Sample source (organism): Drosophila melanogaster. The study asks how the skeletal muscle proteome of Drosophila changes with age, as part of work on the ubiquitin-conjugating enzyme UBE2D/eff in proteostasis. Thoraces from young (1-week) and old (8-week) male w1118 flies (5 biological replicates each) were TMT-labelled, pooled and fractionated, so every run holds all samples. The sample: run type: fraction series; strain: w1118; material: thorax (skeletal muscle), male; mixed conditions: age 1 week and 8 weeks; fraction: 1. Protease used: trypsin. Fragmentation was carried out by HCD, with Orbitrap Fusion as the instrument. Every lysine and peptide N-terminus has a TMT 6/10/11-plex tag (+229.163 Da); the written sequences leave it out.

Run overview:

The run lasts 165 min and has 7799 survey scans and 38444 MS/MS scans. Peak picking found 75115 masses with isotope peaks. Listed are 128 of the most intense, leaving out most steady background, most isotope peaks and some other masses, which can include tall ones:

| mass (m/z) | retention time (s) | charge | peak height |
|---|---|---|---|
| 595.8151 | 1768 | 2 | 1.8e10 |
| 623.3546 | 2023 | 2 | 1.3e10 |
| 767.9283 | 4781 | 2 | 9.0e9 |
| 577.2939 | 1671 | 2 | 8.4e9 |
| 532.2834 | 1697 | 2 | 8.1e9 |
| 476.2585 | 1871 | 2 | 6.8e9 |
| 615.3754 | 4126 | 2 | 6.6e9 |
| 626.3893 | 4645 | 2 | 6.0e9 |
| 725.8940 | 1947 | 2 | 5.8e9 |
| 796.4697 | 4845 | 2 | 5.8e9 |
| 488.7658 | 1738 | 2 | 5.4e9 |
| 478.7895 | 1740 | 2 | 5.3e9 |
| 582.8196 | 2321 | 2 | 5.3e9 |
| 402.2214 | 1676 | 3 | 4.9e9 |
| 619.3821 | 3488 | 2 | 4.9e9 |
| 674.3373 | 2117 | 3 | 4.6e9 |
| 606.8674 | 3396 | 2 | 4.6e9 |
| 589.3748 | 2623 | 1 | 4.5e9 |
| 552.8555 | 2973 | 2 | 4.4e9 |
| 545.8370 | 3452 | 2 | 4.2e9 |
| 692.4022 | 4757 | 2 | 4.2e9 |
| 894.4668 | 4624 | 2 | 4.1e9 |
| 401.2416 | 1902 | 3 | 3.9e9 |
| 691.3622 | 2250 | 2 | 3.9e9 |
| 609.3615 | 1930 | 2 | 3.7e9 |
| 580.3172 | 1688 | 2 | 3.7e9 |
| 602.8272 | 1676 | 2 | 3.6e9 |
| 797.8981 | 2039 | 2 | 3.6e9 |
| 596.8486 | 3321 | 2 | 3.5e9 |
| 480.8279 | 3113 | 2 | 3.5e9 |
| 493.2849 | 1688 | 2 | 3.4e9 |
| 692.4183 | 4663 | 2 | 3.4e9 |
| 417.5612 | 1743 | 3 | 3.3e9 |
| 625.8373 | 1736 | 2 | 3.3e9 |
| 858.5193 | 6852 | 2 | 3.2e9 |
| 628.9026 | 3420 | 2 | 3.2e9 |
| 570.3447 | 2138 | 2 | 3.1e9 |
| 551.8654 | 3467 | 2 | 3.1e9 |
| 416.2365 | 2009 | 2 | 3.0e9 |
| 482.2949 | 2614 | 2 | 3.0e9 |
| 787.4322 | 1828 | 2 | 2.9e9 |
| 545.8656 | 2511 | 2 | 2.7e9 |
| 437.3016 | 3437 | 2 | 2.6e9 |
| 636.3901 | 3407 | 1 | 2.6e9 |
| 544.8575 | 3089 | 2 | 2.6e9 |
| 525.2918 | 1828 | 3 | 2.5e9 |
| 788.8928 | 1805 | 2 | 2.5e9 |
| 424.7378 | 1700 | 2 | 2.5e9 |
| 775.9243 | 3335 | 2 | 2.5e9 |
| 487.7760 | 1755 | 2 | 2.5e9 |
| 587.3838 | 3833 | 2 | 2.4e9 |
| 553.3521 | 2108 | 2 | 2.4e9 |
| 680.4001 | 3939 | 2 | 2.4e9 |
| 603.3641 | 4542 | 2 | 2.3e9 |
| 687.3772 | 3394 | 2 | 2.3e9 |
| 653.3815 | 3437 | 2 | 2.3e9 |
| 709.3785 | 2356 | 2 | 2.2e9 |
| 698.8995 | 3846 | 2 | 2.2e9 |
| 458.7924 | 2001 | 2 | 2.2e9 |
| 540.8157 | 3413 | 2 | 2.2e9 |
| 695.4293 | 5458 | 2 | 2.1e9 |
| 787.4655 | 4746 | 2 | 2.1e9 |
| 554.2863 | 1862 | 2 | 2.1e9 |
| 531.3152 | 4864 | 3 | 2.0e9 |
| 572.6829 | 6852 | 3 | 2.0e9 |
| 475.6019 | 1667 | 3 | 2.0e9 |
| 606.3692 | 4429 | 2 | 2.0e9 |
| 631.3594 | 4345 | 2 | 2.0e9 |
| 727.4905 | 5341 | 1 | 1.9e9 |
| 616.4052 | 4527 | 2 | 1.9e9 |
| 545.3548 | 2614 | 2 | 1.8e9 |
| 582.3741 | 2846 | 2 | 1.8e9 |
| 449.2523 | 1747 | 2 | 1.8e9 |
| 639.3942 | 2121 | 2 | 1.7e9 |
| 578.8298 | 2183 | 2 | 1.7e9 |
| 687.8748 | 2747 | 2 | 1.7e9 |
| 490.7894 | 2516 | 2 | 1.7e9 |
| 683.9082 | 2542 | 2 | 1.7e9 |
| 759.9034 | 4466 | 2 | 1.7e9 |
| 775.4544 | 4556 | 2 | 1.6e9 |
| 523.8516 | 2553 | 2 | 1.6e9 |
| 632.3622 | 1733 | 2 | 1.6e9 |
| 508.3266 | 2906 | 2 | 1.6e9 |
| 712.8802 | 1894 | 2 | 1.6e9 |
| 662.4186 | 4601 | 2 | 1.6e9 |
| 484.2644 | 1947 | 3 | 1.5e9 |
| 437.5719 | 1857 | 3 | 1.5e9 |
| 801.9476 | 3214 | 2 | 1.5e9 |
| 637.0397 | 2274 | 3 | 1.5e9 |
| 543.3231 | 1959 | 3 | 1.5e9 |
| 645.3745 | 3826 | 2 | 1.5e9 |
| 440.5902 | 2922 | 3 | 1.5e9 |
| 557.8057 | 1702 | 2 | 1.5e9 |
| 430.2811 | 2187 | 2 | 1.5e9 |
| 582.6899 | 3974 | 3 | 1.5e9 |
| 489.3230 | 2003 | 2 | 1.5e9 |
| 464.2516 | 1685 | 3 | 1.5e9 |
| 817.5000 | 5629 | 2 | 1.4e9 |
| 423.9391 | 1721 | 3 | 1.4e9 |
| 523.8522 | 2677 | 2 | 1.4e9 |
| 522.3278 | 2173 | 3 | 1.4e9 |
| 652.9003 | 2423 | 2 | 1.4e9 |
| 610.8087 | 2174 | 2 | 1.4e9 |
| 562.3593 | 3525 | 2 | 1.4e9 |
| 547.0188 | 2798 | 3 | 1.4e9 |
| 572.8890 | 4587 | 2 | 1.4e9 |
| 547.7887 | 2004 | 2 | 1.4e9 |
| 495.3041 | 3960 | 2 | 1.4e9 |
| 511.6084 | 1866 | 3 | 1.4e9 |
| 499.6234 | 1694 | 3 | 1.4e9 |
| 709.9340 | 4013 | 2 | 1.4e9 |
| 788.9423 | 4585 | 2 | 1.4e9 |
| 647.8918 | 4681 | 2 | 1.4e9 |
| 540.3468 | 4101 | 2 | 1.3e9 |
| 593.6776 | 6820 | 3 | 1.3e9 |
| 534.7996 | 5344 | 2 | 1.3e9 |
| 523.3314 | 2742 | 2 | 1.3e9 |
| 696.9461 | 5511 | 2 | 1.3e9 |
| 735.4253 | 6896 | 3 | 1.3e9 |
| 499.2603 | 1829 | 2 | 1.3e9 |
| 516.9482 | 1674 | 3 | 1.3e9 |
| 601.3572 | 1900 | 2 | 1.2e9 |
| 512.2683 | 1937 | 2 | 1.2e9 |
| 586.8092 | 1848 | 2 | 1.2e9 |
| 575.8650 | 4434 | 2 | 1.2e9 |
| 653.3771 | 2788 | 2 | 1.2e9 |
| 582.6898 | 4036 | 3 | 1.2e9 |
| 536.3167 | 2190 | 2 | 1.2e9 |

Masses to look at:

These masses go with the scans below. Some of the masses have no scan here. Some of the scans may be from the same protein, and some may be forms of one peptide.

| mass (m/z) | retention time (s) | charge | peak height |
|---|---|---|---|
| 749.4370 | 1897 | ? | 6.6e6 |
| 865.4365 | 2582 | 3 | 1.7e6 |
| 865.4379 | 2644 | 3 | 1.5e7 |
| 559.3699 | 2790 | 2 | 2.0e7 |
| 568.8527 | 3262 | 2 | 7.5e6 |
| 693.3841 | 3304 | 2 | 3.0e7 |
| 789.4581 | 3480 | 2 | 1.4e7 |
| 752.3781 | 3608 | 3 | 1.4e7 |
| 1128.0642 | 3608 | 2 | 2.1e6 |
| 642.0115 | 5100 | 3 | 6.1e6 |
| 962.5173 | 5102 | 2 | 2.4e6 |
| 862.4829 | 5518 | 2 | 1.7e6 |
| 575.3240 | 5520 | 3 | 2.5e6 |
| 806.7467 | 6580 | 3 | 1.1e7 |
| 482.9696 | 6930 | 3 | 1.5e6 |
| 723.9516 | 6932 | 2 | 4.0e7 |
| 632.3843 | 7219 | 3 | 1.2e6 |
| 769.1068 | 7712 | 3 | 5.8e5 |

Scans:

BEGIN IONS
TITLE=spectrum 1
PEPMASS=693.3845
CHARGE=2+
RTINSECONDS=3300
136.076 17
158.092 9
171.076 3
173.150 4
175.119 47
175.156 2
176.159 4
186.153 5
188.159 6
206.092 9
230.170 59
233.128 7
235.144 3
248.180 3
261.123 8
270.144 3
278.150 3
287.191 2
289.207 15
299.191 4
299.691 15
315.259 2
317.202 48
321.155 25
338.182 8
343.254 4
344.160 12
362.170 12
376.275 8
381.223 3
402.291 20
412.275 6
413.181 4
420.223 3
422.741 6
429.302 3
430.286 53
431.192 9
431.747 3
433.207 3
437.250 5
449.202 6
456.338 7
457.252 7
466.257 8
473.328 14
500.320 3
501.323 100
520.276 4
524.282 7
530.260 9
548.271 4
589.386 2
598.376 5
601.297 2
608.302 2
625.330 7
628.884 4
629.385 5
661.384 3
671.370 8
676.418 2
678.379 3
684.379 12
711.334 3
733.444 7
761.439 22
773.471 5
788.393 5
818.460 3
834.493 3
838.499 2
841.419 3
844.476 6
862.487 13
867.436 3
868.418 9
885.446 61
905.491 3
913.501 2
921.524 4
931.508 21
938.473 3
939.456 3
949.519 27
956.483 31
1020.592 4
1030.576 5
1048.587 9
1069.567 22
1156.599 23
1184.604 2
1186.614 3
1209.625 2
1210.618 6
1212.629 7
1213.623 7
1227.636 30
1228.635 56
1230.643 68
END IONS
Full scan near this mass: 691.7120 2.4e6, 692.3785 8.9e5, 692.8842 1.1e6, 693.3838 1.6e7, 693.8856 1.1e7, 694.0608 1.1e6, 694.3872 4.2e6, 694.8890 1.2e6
Peak assignments: y1 at 175.119, y2 at 338.182, y3 at 437.250, y4 at 524.282, y5 at 625.330, y6 at 788.393, y7 at 885.446, y8 at 956.483, y9 at 1069.567, b1 at 317.202, b2 at 430.286, b3 at 501.323, b4 at 598.376, b5 at 761.439, b6 at 862.487, b7 at 949.519, b8 at 1048.587, y1-NH3 at 158.092, y2-NH3 at 321.155, y3-NH3 at 420.223, y5-NH3 at 608.302, y7-H2O at 867.436, y7-NH3 at 868.418, y8-H2O at 938.473, y8-NH3 at 939.456, b2-H2O at 412.275, b6-H2O at 844.476, b7-H2O at 931.508, b8-H2O at 1030.576, a1 at 289.207, a2 at 402.291, a3 at 473.328, a5 at 733.444, a6 at 834.493, a7 at 921.524, a8 at 1020.592, parent-H2O²⁺ at 684.379, internal PY-CO at 233.128, internal PY at 261.123, internal PYT-H2O at 344.160, internal PYT at 362.170, internal APYT at 433.207, internal PYTS at 449.202, internal PYTSV at 548.271, internal PYTSVY at 711.334, Imm-Y at 136.076, cleaved tag at 230.170
Proposed peptide: SLAPYTSVYR
Confidence: very strong, 99%
Close rivals: none in contention

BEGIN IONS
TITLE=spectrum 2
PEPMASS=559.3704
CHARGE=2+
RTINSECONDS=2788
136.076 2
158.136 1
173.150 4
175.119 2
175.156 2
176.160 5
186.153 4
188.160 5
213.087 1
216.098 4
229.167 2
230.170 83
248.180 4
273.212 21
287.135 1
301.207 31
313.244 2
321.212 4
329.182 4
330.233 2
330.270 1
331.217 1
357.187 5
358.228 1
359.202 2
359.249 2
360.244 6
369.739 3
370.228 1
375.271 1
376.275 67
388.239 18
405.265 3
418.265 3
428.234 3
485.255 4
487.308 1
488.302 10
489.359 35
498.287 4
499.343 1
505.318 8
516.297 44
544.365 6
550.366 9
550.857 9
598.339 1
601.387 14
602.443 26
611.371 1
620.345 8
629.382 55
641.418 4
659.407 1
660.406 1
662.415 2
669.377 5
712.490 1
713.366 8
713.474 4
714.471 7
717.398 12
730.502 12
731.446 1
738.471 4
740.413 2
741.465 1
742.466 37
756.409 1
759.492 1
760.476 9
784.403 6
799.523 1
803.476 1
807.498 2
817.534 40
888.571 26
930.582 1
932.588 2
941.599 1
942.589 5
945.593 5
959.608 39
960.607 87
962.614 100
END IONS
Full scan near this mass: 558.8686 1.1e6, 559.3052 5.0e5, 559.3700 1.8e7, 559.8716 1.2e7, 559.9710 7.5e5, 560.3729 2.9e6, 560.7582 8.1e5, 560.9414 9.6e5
Peak assignments: y1 at 376.275, y2 at 489.359, y3 at 602.443, y5 at 730.502, b1 at 331.217, b2 at 388.239, b4 at 516.297, b5 at 629.382, b6 at 742.466, y1-NH3 at 359.249, y5-NH3 at 713.474, b2-H2O at 370.228, b4-H2O at 498.287, b5-H2O at 611.371, a2 at 360.244, a4 at 488.302, a5 at 601.387, a6 at 714.471, parent-H2O²⁺ at 550.366, parent-NH3²⁺ at 550.857, cleaved tag at 230.170
Proposed peptide: TGGALIK
Confidence: very weak, 35%
Close rivals: another sequence or form [moderate, 65%]

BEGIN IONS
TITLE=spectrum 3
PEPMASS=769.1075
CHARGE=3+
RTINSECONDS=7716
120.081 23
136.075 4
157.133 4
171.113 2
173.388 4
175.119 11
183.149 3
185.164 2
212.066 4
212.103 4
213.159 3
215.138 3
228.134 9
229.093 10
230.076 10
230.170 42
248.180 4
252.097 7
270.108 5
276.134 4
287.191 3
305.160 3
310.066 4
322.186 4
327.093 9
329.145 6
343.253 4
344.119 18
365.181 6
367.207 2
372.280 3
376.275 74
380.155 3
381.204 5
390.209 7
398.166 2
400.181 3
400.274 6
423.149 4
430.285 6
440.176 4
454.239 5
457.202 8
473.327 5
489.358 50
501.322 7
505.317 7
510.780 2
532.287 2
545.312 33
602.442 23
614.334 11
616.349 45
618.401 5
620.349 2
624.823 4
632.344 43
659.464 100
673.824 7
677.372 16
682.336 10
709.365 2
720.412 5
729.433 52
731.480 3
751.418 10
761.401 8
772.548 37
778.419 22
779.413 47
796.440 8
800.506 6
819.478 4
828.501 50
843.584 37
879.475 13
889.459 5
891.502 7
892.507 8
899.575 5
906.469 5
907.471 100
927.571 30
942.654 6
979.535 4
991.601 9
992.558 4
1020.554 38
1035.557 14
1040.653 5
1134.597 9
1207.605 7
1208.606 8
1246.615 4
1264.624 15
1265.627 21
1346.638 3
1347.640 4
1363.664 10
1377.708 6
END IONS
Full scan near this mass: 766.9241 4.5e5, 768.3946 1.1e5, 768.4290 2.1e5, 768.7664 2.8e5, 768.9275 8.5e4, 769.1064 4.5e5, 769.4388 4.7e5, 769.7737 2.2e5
Peak assignments: y1 at 376.275, y2 at 489.358, y3 at 602.442, y4 at 659.464, y5 at 772.548, y6 at 843.584, y7 at 942.654, b2 at 430.285, b3 at 545.312, b4 at 632.344, b5 at 779.413, b6 at 907.471, b7 at 1020.554, b8 at 1134.597, b10 at 1363.664, y8-NH3 at 1040.653, b4-H2O at 614.334, b5-H2O at 761.401, b6-H2O at 889.459, b10-NH3 at 1346.638, a5 at 751.418, a6 at 879.475, a7 at 992.558, internal VA at 171.113, internal IN at 228.134, internal NN at 229.093, internal ND at 230.076, internal FQ at 276.134, internal NDV at 329.145, internal NND at 344.119, internal NDVA at 400.181, internal INND at 457.202, Imm-F at 120.081, cleaved tag at 230.170, b10-NH3 iso1 at 1347.640
Proposed peptide: SLDSFQINNDVAIGLLK
Confidence: very strong, 99%
Close rivals: none in contention

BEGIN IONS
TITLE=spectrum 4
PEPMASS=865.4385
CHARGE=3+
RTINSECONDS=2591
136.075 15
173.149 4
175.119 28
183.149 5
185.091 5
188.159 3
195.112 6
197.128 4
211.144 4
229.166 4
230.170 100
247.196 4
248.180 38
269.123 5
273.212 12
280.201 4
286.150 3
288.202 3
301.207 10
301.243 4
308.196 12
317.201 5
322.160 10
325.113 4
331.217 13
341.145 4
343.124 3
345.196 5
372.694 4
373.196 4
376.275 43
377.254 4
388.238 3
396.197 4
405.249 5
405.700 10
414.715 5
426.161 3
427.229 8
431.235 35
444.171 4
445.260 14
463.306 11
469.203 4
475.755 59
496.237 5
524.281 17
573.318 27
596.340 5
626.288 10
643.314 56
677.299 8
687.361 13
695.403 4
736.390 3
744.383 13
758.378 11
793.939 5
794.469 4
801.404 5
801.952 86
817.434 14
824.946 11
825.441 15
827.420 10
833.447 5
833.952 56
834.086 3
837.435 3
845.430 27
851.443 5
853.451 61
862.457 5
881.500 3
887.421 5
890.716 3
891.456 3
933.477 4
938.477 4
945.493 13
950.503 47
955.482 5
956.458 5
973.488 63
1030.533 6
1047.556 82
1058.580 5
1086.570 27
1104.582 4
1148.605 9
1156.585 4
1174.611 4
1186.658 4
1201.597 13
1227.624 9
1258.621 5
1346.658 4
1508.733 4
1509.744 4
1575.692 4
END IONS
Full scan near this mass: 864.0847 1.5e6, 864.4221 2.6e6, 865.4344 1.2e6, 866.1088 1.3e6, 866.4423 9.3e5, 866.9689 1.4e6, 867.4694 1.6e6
Peak assignments: y1 at 175.119, y3 at 431.235, y5 at 643.314, y5²⁺ at 322.160, y7 at 853.451, y7²⁺ at 427.229, y8 at 950.503, y8²⁺ at 475.755, y9 at 1047.556, y9²⁺ at 524.281, y10 at 1148.605, y14 at 1508.733, b1 at 331.217, b2 at 445.260, b3 at 573.318, b4 at 687.361, b5 at 744.383, b6 at 845.430, b7 at 973.488, b8 at 1086.570, b9 at 1201.597, b10 at 1258.621, y2-NH3 at 286.150, y5-NH3 at 626.288, y8-NH3 at 933.477, y9-NH3 at 1030.533, b6-H2O at 827.420, b7-H2O at 955.482, b7-NH3 at 956.458, a6 at 817.434, a7 at 945.493, a8 at 1058.580, internal PL-CO at 183.149, internal PP at 195.112, internal PL at 211.144, internal PPL at 308.196, internal PDQ at 341.145, internal PPPL at 405.249, internal PDQQ at 469.203, cleaved tag at 230.170, y14 iso1 at 1509.744
Proposed peptide: TNQNGTQIDGSTTPPPLPDQQR
Confidence: very strong, 99%
Close rivals: none in contention

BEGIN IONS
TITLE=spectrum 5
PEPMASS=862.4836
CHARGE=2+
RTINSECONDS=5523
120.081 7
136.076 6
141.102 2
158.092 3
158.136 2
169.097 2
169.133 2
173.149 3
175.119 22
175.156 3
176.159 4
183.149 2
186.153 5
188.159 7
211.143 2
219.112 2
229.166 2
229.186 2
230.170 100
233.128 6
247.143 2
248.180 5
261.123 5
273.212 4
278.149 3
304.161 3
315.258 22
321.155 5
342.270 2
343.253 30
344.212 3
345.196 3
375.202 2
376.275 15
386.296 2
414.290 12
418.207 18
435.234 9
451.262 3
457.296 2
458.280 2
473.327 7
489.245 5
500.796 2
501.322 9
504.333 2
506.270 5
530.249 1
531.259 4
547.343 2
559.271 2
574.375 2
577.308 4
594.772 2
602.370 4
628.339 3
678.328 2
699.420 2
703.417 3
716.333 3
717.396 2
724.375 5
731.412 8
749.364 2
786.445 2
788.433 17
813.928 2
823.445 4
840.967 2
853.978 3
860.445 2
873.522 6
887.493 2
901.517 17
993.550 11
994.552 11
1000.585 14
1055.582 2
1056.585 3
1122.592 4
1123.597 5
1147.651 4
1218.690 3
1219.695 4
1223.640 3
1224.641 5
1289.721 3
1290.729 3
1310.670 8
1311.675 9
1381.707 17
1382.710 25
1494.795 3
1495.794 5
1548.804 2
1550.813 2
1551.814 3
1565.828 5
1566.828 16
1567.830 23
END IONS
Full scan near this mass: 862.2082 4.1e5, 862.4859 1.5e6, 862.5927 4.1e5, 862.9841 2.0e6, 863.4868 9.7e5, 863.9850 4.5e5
Peak assignments: y1 at 175.119, y3 at 435.234, y4 at 506.270, y5 at 577.308, y6 at 724.375, y7 at 823.445, y9 at 993.550, y10 at 1122.592, y11 at 1223.640, y12 at 1310.670, y13 at 1381.707, b1 at 343.253, b2 at 414.290, b3 at 501.322, b4 at 602.370, b5 at 731.412, b6 at 788.433, b7 at 901.517, b8 at 1000.585, b9 at 1147.651, b10 at 1218.690, b11 at 1289.721, y1-NH3 at 158.092, y2-NH3 at 321.155, y3-NH3 at 418.207, y4-NH3 at 489.245, a1 at 315.258, a2 at 386.296, a3 at 473.327, a4 at 574.375, a5 at 703.417, a7 at 873.522, internal AP-CO at 141.102, internal AP at 169.097, internal FA at 219.112, internal PY-CO at 233.128, internal VF at 247.143, internal PY at 261.123, Imm-F at 120.081, Imm-Y at 136.076, cleaved tag at 230.170, y9 iso1 at 994.552, y10 iso1 at 1123.597, y11 iso1 at 1224.641, b11 iso1 at 1290.729, y12 iso1 at 1311.675, y13 iso1 at 1382.710
Proposed peptide: IASTEGIVFAAPYR
Confidence: very strong, 99%
Close rivals: none in contention

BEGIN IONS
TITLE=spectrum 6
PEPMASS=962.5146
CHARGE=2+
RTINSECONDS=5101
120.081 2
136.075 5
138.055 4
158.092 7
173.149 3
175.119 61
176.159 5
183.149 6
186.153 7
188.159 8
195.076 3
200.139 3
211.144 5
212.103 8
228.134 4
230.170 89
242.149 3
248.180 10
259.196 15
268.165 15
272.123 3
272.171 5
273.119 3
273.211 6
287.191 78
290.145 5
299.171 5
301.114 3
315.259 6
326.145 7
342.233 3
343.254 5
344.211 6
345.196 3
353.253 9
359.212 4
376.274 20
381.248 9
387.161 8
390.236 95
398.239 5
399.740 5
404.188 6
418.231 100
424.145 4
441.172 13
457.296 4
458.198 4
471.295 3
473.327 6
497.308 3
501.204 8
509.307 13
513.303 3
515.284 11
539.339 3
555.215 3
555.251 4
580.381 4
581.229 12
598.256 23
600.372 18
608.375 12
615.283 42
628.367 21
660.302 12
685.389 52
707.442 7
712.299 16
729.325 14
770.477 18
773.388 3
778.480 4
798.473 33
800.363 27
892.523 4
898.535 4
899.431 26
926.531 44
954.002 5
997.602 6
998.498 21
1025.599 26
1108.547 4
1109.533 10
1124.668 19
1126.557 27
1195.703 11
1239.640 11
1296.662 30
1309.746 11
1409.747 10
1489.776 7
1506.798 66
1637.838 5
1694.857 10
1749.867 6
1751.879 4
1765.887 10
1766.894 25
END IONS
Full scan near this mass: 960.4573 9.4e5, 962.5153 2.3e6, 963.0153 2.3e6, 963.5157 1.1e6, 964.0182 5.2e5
Peak assignments: y1 at 175.119, y2 at 290.145, y3 at 404.188, y5 at 615.283, y6 at 729.325, y7 at 800.363, y8 at 899.431, y9 at 998.498, y10 at 1126.557, y11 at 1239.640, y12 at 1296.662, y13 at 1409.747, y14 at 1506.798, y15 at 1637.838, b1 at 287.191, b2 at 418.231, b3 at 515.284, b4 at 628.367, b5 at 685.389, b6 at 798.473, b7 at 926.531, b8 at 1025.599, b9 at 1124.668, b10 at 1195.703, b11 at 1309.746, y1-NH3 at 158.092, y2-NH3 at 273.119, y3-NH3 at 387.161, y4-NH3 at 501.204, y5-NH3 at 598.256, y6-NH3 at 712.299, y10-H2O at 1108.547, y10-NH3 at 1109.533, y14-NH3 at 1489.776, a1 at 259.196, a2 at 390.236, a4 at 600.372, a6 at 770.477, a7 at 898.535, a8 at 997.602, parent-NH3²⁺ at 954.002, internal PL-CO at 183.149, internal QV-CO at 200.139, internal PL at 211.144, internal NP at 212.103, internal QV at 228.134, internal IQ at 242.149, internal PLG at 268.165, internal GIQ at 299.171, internal NPN at 326.145, internal PLGI at 381.248, internal GIQV at 398.239, internal PNND at 441.172, internal PLGIQ at 509.307, internal PLGIQV at 608.375, cleaved tag at 230.170
Proposed peptide: GMPLGIQVVANPNNDR
Confidence: very strong, 99%
Close rivals: none in contention

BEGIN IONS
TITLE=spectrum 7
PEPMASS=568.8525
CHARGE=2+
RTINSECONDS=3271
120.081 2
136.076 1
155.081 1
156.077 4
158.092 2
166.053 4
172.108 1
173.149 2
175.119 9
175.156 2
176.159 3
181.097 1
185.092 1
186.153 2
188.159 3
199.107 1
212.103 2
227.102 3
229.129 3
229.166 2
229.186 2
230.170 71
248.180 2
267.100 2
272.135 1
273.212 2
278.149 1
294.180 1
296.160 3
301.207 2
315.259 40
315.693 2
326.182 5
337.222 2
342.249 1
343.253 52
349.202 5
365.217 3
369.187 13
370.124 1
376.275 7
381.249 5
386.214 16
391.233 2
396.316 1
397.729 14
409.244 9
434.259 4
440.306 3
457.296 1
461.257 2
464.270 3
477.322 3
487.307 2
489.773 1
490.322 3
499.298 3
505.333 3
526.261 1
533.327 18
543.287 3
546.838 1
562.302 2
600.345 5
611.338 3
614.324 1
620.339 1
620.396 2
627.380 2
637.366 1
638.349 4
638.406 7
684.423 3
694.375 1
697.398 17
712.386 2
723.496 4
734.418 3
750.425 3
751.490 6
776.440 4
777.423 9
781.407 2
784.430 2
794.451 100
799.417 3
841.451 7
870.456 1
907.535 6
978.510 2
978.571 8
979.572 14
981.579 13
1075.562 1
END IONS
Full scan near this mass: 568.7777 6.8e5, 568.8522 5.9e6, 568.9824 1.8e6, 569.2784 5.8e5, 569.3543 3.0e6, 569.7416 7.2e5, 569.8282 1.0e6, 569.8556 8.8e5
Peak assignments: y1 at 175.119, y4 at 386.214, y5 at 499.298, y6 at 600.345, y7 at 697.398, y7²⁺ at 349.202, y8 at 794.451, y8²⁺ at 397.729, b1 at 343.253, b2 at 440.306, b4 at 638.406, b5 at 751.490, y1-NH3 at 158.092, y3-NH3 at 272.135, y4-NH3 at 369.187, y8-H2O at 776.440, y8-NH3 at 777.423, b4-H2O at 620.396, a1 at 315.259, a5 at 723.496, internal PG at 155.081, internal PT-H2O at 181.097, internal PT at 199.107, internal PGG at 212.103, internal PPT-H2O at 278.149, internal PPT at 296.160, internal PPTI at 409.244, cleaved tag at 230.170
Proposed peptide: LPPTIPGGR
Confidence: strong, 90%
Close rivals: none in contention

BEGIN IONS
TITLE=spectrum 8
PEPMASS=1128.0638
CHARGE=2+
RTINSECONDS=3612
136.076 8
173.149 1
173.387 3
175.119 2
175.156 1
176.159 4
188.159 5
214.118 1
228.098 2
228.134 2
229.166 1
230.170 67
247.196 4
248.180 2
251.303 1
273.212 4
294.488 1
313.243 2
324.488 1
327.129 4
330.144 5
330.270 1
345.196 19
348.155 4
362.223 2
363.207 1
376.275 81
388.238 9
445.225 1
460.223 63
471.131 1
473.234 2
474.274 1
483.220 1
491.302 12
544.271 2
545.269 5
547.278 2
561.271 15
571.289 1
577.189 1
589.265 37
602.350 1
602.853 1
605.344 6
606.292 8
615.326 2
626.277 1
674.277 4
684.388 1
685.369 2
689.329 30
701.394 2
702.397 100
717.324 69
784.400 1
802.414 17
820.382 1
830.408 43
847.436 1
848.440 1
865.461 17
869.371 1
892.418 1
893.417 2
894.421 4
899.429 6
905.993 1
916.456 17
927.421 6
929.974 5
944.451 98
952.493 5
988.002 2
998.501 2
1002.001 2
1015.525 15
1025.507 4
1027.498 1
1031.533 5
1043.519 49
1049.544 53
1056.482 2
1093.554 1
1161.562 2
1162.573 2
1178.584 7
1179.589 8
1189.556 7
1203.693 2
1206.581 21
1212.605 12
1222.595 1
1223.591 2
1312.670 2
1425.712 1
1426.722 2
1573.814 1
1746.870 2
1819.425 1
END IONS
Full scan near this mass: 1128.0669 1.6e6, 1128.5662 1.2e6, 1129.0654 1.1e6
Peak assignments: y1 at 376.275, y2 at 491.302, y3 at 605.344, y4 at 702.397, y5 at 865.461, y6 at 952.493, y7 at 1049.544, y8 at 1212.605, y10 at 1425.712, b1 at 345.196, b2 at 460.223, b3 at 589.265, b4 at 717.324, b5 at 830.408, b6 at 944.451, b7 at 1043.519, b8 at 1206.581, y2-NH3 at 474.274, y4-H2O at 684.388, y4-NH3 at 685.369, y5-NH3 at 848.440, y7-H2O at 1031.533, b6-NH3 at 927.421, b7-H2O at 1025.507, b8-NH3 at 1189.556, a3 at 561.271, a4 at 689.329, a5 at 802.414, a6 at 916.456, a7 at 1015.525, a8 at 1178.584, internal NV at 214.118, internal LN at 228.134, internal PND at 327.129, internal YPS-H2O at 330.144, internal YPS at 348.155, internal PSYPND at 674.277, Imm-Y at 136.076, cleaved tag at 230.170, a8 iso1 at 1179.589, y10 iso1 at 1426.722
Proposed peptide: DDEQLNVYPSYPNDK
Confidence: very strong, 99%
Close rivals: none in contention

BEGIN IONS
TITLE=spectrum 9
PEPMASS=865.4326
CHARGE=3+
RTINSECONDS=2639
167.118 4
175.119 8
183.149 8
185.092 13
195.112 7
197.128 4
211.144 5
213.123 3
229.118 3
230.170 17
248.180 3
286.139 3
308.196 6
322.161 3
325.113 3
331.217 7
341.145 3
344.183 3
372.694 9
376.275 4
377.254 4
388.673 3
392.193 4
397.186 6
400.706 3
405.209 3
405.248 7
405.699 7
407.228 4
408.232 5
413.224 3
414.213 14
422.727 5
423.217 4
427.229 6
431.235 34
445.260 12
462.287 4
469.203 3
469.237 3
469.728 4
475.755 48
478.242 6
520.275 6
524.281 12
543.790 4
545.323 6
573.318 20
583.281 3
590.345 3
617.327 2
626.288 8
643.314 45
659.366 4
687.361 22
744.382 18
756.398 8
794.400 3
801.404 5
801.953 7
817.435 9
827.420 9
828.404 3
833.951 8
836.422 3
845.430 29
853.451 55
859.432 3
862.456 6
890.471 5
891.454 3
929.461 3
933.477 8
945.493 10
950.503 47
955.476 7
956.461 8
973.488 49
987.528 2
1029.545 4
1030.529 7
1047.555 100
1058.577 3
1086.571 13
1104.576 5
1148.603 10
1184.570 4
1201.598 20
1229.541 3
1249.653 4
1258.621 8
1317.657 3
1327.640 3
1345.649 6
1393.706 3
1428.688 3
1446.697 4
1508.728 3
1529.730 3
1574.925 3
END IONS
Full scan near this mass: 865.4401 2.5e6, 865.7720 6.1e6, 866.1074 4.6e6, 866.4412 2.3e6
Same precursor as scan 4. Recurring here: scan 4's y7, y7²⁺, y8, y8²⁺, y9, y9²⁺, y10 and y14.
Peak assignments: y1 at 175.119, y3 at 431.235, y5 at 643.314, y5²⁺ at 322.161, y6 at 756.398, y7 at 853.451, y7²⁺ at 427.229, y8 at 950.503, y8²⁺ at 475.755, y9 at 1047.555, y9²⁺ at 524.281, y10 at 1148.603, y11 at 1249.653, y13 at 1393.706, y14 at 1508.728, b1 at 331.217, b2 at 445.260, b3 at 573.318, b4 at 687.361, b5 at 744.382, b6 at 845.430, b7 at 973.488, b8 at 1086.571, b9 at 1201.598, b10 at 1258.621, b11 at 1345.649, b12 at 1446.697, y3-H2O at 413.224, y3-NH3 at 414.213, y5-NH3 at 626.288, y7-NH3 at 836.422, y8-NH3 at 933.477, y9-H2O at 1029.545, y9-NH3 at 1030.529, b6-H2O at 827.420, b6-NH3 at 828.404, b7-H2O at 955.476, b7-NH3 at 956.461, b9-NH3 at 1184.570, b11-H2O at 1327.640, b12-H2O at 1428.688, b13-H2O at 1529.730, a3 at 545.323, a4 at 659.366, a6 at 817.435, a7 at 945.493, a8 at 1058.577, a11 at 1317.657, parent-H2O³⁺ at 859.432, internal PP-CO at 167.118, internal PL-CO at 183.149, internal PP at 195.112, internal PL at 211.144, internal ID at 229.118, internal IDG at 286.139, internal PPL at 308.196, internal PDQ at 341.145, internal PPPL at 405.248, internal PDQQ at 469.203, internal PPLPD at 520.275, internal PPPLPD at 617.327, cleaved tag at 230.170
Proposed peptide: TNQNGTQIDGSTTPPPLPDQQR
Confidence: strong, 90%
Close rivals: none in contention

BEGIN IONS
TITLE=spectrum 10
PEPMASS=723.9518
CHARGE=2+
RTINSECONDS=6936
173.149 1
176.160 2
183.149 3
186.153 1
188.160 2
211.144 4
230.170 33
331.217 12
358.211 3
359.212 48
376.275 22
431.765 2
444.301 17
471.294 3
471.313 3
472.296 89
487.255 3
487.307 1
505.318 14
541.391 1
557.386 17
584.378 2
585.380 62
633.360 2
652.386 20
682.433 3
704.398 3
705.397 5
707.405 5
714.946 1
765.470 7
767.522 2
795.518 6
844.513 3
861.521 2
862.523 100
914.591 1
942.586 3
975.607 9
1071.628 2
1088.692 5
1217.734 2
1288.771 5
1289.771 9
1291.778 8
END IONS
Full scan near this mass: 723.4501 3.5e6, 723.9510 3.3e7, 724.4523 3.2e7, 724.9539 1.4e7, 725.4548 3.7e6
Peak assignments: y1 at 376.275, y2 at 505.318, y3 at 652.386, y4 at 765.470, y5 at 862.523, y5²⁺ at 431.765, y6 at 975.607, y7 at 1088.692, b1 at 359.212, b2 at 472.296, b3 at 585.380, b4 at 682.433, b5 at 795.518, b6 at 942.586, b7 at 1071.628, y2-H2O at 487.307, y5-H2O at 844.513, a1 at 331.217, a2 at 444.301, a3 at 557.386, a5 at 767.522, a6 at 914.591, parent-H2O²⁺ at 714.946, internal IP-CO at 183.149, internal IP at 211.144, internal PLF at 358.211, internal IPLF at 471.294, internal PLFE at 487.255, cleaved tag at 230.170
Proposed peptide: ELIPLFEK
Confidence: very strong, 99%
Close rivals: none in contention

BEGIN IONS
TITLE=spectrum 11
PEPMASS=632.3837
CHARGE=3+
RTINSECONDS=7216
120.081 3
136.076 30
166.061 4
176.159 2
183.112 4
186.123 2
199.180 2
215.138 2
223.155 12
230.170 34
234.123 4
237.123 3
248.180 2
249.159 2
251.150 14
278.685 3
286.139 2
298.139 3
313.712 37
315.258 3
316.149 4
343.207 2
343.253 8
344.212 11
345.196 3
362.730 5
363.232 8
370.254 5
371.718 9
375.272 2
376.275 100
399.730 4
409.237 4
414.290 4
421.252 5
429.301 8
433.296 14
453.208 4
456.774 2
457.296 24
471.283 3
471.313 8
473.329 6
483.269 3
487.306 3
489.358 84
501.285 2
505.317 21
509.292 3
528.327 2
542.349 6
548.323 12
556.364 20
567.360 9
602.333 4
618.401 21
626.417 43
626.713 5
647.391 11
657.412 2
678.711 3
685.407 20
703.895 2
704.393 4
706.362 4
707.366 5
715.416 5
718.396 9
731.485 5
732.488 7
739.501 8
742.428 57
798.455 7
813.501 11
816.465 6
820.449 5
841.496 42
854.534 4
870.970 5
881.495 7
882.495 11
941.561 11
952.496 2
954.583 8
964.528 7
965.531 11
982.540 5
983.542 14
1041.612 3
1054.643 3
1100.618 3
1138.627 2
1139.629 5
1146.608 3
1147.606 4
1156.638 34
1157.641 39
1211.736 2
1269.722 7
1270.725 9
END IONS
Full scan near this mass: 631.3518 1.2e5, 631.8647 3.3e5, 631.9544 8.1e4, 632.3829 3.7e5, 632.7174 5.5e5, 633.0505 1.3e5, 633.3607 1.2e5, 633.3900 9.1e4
Peak assignments: y1 at 376.275, y2 at 489.358, y3 at 626.417, y3²⁺ at 313.712, y4 at 739.501, y4²⁺ at 370.254, y5 at 854.534, y6 at 941.561, y6²⁺ at 471.283, y7 at 1054.643, b1 at 344.212, b2 at 457.296, b3 at 556.364, b4 at 685.407, b5 at 742.428, b6 at 841.496, b7 at 954.583, b8 at 1041.612, b9 at 1156.638, b10 at 1269.722, b11²⁺ at 703.895, b9-H2O at 1138.627, a2 at 429.301, a4 at 657.412, a6 at 813.501, parent-NH3³⁺ at 626.713, internal IH-CO at 223.155, internal IH at 251.150, internal VEG at 286.139, internal LSD-H2O at 298.139, internal LSD at 316.149, internal SDIH at 453.208, cleaved tag at 230.170, b11²⁺ iso1 at 704.393, b9 iso1 at 1157.641, b10 iso1 at 1270.725
Proposed peptide: NIVEGVLSDIHIK
Confidence: very strong, 99%
Close rivals: none in contention

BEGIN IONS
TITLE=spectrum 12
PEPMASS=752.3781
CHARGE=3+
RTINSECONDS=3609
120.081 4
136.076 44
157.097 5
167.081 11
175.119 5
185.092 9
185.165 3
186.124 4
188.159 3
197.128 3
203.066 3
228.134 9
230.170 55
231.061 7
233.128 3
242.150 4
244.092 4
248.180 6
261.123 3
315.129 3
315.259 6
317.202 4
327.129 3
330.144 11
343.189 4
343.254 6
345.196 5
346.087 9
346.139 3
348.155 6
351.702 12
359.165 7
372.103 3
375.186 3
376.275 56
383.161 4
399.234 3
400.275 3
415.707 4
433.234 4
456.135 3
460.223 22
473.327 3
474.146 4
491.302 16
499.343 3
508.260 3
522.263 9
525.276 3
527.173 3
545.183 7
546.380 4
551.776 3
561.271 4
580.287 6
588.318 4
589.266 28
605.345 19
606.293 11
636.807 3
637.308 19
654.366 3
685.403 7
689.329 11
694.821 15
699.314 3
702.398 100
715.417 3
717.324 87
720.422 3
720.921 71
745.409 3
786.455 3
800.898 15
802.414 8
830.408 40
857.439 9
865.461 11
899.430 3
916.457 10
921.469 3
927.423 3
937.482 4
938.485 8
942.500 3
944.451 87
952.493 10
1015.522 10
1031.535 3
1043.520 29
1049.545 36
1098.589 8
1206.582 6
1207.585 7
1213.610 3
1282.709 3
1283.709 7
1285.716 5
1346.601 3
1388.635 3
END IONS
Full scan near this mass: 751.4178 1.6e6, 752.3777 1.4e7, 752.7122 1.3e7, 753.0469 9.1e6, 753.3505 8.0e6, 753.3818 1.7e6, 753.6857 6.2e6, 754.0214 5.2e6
The same neutral mass as scan 8, in a different charge state and at about the same time. The peaks in common include that scan's b8, y1, y2, y3, y4, y5, y6 and y7.
Peak assignments: y1 at 376.275, y2 at 491.302, y3 at 605.345, y4 at 702.398, y4²⁺ at 351.702, y5 at 865.461, y5²⁺ at 433.234, y6 at 952.493, y7 at 1049.545, y7²⁺ at 525.276, b1 at 345.196, b2 at 460.223, b3 at 589.266, b4 at 717.324, b5 at 830.408, b6 at 944.451, b7 at 1043.520, b8 at 1206.582, y3-NH3 at 588.318, y4-NH3²⁺ at 343.189, y7-H2O at 1031.535, b4-H2O at 699.314, b6-NH3 at 927.423, a1 at 317.202, a3 at 561.271, a4 at 689.329, a5 at 802.414, a6 at 916.457, a7 at 1015.522, internal PS-CO at 157.097, internal PS-H2O at 167.081, internal PS at 185.092, internal LN at 228.134, internal YP-CO at 233.128, internal QL at 242.150, internal YP at 261.123, internal PND at 327.129, internal YPS-H2O at 330.144, internal YPS at 348.155, Imm-Y at 136.076, cleaved tag at 230.170, b8 iso1 at 1207.585
Proposed peptide: DDEQLNVYPSYPNDK
Confidence: very strong, 99%
Close rivals: none in contention

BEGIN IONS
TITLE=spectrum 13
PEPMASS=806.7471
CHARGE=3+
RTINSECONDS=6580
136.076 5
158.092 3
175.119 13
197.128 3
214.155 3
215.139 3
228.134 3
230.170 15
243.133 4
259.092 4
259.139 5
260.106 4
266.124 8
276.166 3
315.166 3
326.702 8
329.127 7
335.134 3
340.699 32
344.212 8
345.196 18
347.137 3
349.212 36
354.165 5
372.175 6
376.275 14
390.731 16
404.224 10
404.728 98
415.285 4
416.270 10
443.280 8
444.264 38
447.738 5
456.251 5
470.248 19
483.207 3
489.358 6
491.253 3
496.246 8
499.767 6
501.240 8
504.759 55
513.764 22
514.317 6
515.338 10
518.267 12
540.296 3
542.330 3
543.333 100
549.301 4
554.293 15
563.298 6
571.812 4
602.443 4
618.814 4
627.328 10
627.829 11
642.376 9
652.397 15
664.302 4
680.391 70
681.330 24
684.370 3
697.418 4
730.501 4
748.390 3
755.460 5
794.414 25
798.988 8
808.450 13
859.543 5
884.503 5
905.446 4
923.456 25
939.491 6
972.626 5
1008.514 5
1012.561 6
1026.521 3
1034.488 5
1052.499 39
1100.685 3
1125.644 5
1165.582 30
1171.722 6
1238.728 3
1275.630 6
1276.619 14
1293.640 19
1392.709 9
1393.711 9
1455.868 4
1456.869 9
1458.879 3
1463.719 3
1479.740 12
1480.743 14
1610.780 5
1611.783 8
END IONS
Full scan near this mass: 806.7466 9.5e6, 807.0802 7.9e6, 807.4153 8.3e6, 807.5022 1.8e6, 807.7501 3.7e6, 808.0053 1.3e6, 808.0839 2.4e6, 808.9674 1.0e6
Peak assignments: y1 at 175.119, y2 at 276.166, y4 at 404.224, y5 at 518.267, y6 at 681.330, y7 at 794.414, y8 at 923.456, y9 at 1052.499, y10 at 1165.582, y11 at 1293.640, y12 at 1392.709, y13 at 1479.740, y14 at 1610.780, b1 at 345.196, b2 at 444.264, b3 at 543.333, b4 at 680.391, b4²⁺ at 340.699, b5 at 808.450, b5²⁺ at 404.728, b6 at 939.491, b6²⁺ at 470.248, b7 at 1026.521, b7²⁺ at 513.764, b8²⁺ at 563.298, b9²⁺ at 627.328, b11²⁺ at 748.390, y1-NH3 at 158.092, y2-NH3 at 259.139, y5-NH3 at 501.240, y6-NH3 at 664.302, y8-H2O at 905.446, y9-H2O at 1034.488, y11-H2O at 1275.630, y11-NH3 at 1276.619, b7-H2O at 1008.514, b7-H2O²⁺ at 504.759, b8-H2O²⁺ at 554.293, b9-NH3²⁺ at 618.814, a2 at 416.270, a3 at 515.338, a4 at 652.397, internal LE-CO at 215.139, internal VQ at 228.134, internal LE at 243.133, internal EE at 259.092, internal QM at 260.106, internal HQ at 266.124, internal SVQ at 315.166, internal QMS-H2O at 329.127, internal YNG at 335.134, internal QMS at 347.137, internal LEE-H2O at 354.165, internal LEE at 372.175, Imm-Y at 136.076, cleaved tag at 230.170, b9²⁺ iso1 at 627.829, y12 iso1 at 1393.711, y13 iso1 at 1480.743, y14 iso1 at 1611.783
Proposed peptide: DVVHQMSVQLEELYNGATR
Confidence: very strong, 99%
Close rivals: none in contention

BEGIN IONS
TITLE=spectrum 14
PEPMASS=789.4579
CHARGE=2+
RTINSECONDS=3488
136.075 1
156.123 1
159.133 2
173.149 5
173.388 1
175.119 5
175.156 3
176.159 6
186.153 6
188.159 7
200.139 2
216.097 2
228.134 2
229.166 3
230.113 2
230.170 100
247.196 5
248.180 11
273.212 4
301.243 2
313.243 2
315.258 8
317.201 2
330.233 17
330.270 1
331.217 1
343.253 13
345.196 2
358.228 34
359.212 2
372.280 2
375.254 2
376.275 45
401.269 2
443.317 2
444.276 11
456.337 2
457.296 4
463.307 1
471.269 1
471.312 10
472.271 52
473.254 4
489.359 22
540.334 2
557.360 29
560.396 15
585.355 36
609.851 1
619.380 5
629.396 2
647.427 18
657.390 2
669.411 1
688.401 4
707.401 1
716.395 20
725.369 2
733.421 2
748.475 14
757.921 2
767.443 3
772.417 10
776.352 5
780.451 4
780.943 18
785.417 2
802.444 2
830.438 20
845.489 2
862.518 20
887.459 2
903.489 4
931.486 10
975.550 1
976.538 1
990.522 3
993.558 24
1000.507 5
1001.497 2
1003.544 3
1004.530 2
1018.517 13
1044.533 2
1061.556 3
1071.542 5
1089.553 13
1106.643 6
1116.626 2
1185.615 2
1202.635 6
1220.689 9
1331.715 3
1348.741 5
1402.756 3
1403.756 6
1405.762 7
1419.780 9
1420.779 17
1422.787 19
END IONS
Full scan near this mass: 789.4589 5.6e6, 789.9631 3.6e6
Peak assignments: y1 at 376.275, y2 at 489.359, y3 at 560.396, y4 at 647.427, y5 at 748.475, y6 at 862.518, y7 at 993.558, y8 at 1106.643, y9 at 1220.689, b1 at 358.228, b2 at 472.271, b3 at 585.355, b4 at 716.395, b5 at 830.438, b6 at 931.486, b7 at 1018.517, b8 at 1089.553, b9 at 1202.635, y6-NH3 at 845.489, y7-H2O at 975.550, y7-NH3 at 976.538, b7-H2O at 1000.507, b7-NH3 at 1001.497, b8-H2O at 1071.542, b9-NH3 at 1185.615, a1 at 330.233, a2 at 444.276, a3 at 557.360, a4 at 688.401, a5 at 802.444, a6 at 903.489, a7 at 990.522, a8 at 1061.556, parent-H2O²⁺ at 780.451, parent-NH3²⁺ at 780.943, internal NI-CO at 200.139, internal NT at 216.097, internal NI at 228.134, cleaved tag at 230.170
Proposed peptide: QNIMNTSALK
Confidence: very strong, 99%
Close rivals: none in contention

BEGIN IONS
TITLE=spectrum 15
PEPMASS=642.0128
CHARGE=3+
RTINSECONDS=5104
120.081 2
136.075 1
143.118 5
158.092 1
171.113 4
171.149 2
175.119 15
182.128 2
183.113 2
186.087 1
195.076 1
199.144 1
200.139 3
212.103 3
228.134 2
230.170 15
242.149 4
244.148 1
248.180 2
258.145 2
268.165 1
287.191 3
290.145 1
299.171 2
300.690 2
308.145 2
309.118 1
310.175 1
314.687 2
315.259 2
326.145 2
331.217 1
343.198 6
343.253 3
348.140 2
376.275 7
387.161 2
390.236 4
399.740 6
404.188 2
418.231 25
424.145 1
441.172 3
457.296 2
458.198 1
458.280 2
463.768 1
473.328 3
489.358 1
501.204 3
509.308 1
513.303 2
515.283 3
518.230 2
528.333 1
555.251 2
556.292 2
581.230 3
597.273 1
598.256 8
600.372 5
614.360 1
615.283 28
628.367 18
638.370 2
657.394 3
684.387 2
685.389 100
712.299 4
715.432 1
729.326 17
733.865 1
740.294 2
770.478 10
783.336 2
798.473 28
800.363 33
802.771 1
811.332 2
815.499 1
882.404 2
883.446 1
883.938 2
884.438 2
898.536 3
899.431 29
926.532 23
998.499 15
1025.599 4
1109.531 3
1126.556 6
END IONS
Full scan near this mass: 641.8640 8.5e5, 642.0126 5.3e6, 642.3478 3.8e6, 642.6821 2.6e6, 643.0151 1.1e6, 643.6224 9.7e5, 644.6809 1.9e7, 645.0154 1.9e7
Same neutral mass as scan 6, at another charge and at about the same time. The peaks in common include that scan's y2, y3, y5, y6, y7, y8, y9 and y10.
Peak assignments: y1 at 175.119, y2 at 290.145, y3 at 404.188, y4 at 518.230, y5 at 615.283, y5²⁺ at 308.145, y6 at 729.326, y7 at 800.363, y8 at 899.431, y9 at 998.499, y10 at 1126.556, b1 at 287.191, b2 at 418.231, b3 at 515.283, b4 at 628.367, b5 at 685.389, b6 at 798.473, b7 at 926.532, b8 at 1025.599, y1-NH3 at 158.092, y3-NH3 at 387.161, y4-NH3 at 501.204, y5-H2O at 597.273, y5-NH3 at 598.256, y6-NH3 at 712.299, y7-NH3 at 783.336, y8-NH3 at 882.404, y10-NH3 at 1109.531, a2 at 390.236, a4 at 600.372, a5 at 657.394, a6 at 770.478, a7 at 898.536, internal LG-CO at 143.118, internal LG at 171.113, internal VV-CO at 171.149, internal AN at 186.087, internal VV at 199.144, internal QV-CO at 200.139, internal NP at 212.103, internal QV at 228.134, internal IQ at 242.149, internal PLG at 268.165, internal GIQ at 299.171, internal NPN at 326.145, internal PNND at 441.172, internal PLGIQ at 509.308, cleaved tag at 230.170
Proposed peptide: GMPLGIQVVANPNNDR
Confidence: very strong, 99%
Close rivals: none in contention

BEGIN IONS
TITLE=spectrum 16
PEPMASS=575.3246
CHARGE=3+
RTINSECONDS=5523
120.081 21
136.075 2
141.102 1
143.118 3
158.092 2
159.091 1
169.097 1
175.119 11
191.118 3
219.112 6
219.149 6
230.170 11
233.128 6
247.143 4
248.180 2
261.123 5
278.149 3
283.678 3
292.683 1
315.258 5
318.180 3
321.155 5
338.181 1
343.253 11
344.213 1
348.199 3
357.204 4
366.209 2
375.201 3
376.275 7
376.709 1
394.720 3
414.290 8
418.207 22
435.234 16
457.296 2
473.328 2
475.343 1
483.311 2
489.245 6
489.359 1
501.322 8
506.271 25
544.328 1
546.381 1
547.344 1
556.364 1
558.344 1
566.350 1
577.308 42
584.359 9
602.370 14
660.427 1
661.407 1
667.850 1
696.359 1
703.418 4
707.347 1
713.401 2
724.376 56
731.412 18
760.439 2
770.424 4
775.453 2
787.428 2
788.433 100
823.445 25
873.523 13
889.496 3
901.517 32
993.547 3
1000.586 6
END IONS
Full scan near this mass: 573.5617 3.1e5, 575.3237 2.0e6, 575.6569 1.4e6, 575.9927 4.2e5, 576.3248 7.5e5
The same neutral mass as scan 5, in a different charge state and at about the same time. Shared peaks include scan 5's b8, y1, y3, y4, y5, y6, y7 and y9.
Peak assignments: y1 at 175.119, y2 at 338.181, y3 at 435.234, y4 at 506.271, y5 at 577.308, y6 at 724.376, y7 at 823.445, y9 at 993.547, b1 at 343.253, b2 at 414.290, b3 at 501.322, b4 at 602.370, b5 at 731.412, b6 at 788.433, b7 at 901.517, b8 at 1000.586, y1-NH3 at 158.092, y2-NH3 at 321.155, y3-NH3 at 418.207, y4-NH3 at 489.245, y6-NH3 at 707.347, b3-H2O at 483.311, b4-H2O at 584.359, b5-H2O at 713.401, b6-H2O at 770.424, a1 at 315.258, a3 at 473.328, a5 at 703.418, a6 at 760.439, a7 at 873.523, internal AP-CO at 141.102, internal AP at 169.097, internal FA-CO at 191.118, internal FA at 219.112, internal VF-CO at 219.149, internal PY-CO at 233.128, internal VF at 247.143, internal PY at 261.123, internal VFA at 318.180, Imm-F at 120.081, Imm-Y at 136.075, cleaved tag at 230.170
Proposed peptide: IASTEGIVFAAPYR
Confidence: very strong, 99%
Close rivals: none in contention

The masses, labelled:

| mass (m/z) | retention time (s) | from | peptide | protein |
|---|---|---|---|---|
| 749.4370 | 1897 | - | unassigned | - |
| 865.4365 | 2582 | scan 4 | TNQNGTQIDGSTTPPPLPDQQR | hzg |
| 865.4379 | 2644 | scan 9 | TNQNGTQIDGSTTPPPLPDQQR | hzg |
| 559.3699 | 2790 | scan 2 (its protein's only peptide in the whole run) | TGGALIK (only a guess) | mu2, if the peptide is right (rests on one peptide) |
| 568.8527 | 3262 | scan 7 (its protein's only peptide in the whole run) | LPPTIPGGR | Protein phosphatase methylesterase 1 (Q95R98) (rests on one peptide) |
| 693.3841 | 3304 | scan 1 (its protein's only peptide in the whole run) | SLAPYTSVYR | Lnpk (rests on one peptide) |
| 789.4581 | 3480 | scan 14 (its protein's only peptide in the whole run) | QNIMNTSALK | CG5721 (rests on one peptide) |
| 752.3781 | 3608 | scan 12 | DDEQLNVYPSYPNDK | hzg |
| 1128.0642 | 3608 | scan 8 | DDEQLNVYPSYPNDK | hzg |
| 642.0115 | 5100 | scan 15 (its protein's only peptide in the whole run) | GMPLGIQVVANPNNDR | LD38433p (Q9VBQ5) (rests on one peptide) |
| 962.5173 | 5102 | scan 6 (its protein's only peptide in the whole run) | GMPLGIQVVANPNNDR | LD38433p (Q9VBQ5) (rests on one peptide) |
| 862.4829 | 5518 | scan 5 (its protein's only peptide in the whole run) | IASTEGIVFAAPYR | FI19410p1 (H5V8B2) (rests on one peptide) |
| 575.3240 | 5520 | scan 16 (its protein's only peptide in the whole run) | IASTEGIVFAAPYR | FI19410p1 (H5V8B2) (rests on one peptide) |
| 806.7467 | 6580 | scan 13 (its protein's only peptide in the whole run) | DVVHQMSVQLEELYNGATR | Droj2 (rests on one peptide) |
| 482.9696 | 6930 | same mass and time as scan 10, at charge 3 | ELIPLFEK | hzg |
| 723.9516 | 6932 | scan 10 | ELIPLFEK | hzg |
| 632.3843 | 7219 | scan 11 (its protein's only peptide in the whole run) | NIVEGVLSDIHIK | promL (rests on one peptide) |
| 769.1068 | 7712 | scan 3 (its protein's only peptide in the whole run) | SLDSFQINNDVAIGLLK | Tnpo-SR (rests on one peptide) |

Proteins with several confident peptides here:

- Scans 4, 8, 9, 10 and 12: 3 peptides of Phosphatase Herzog (hzg, M9PFN0). These scans cover residues 13-27, 78-99 and 258-265 of its 352 residues.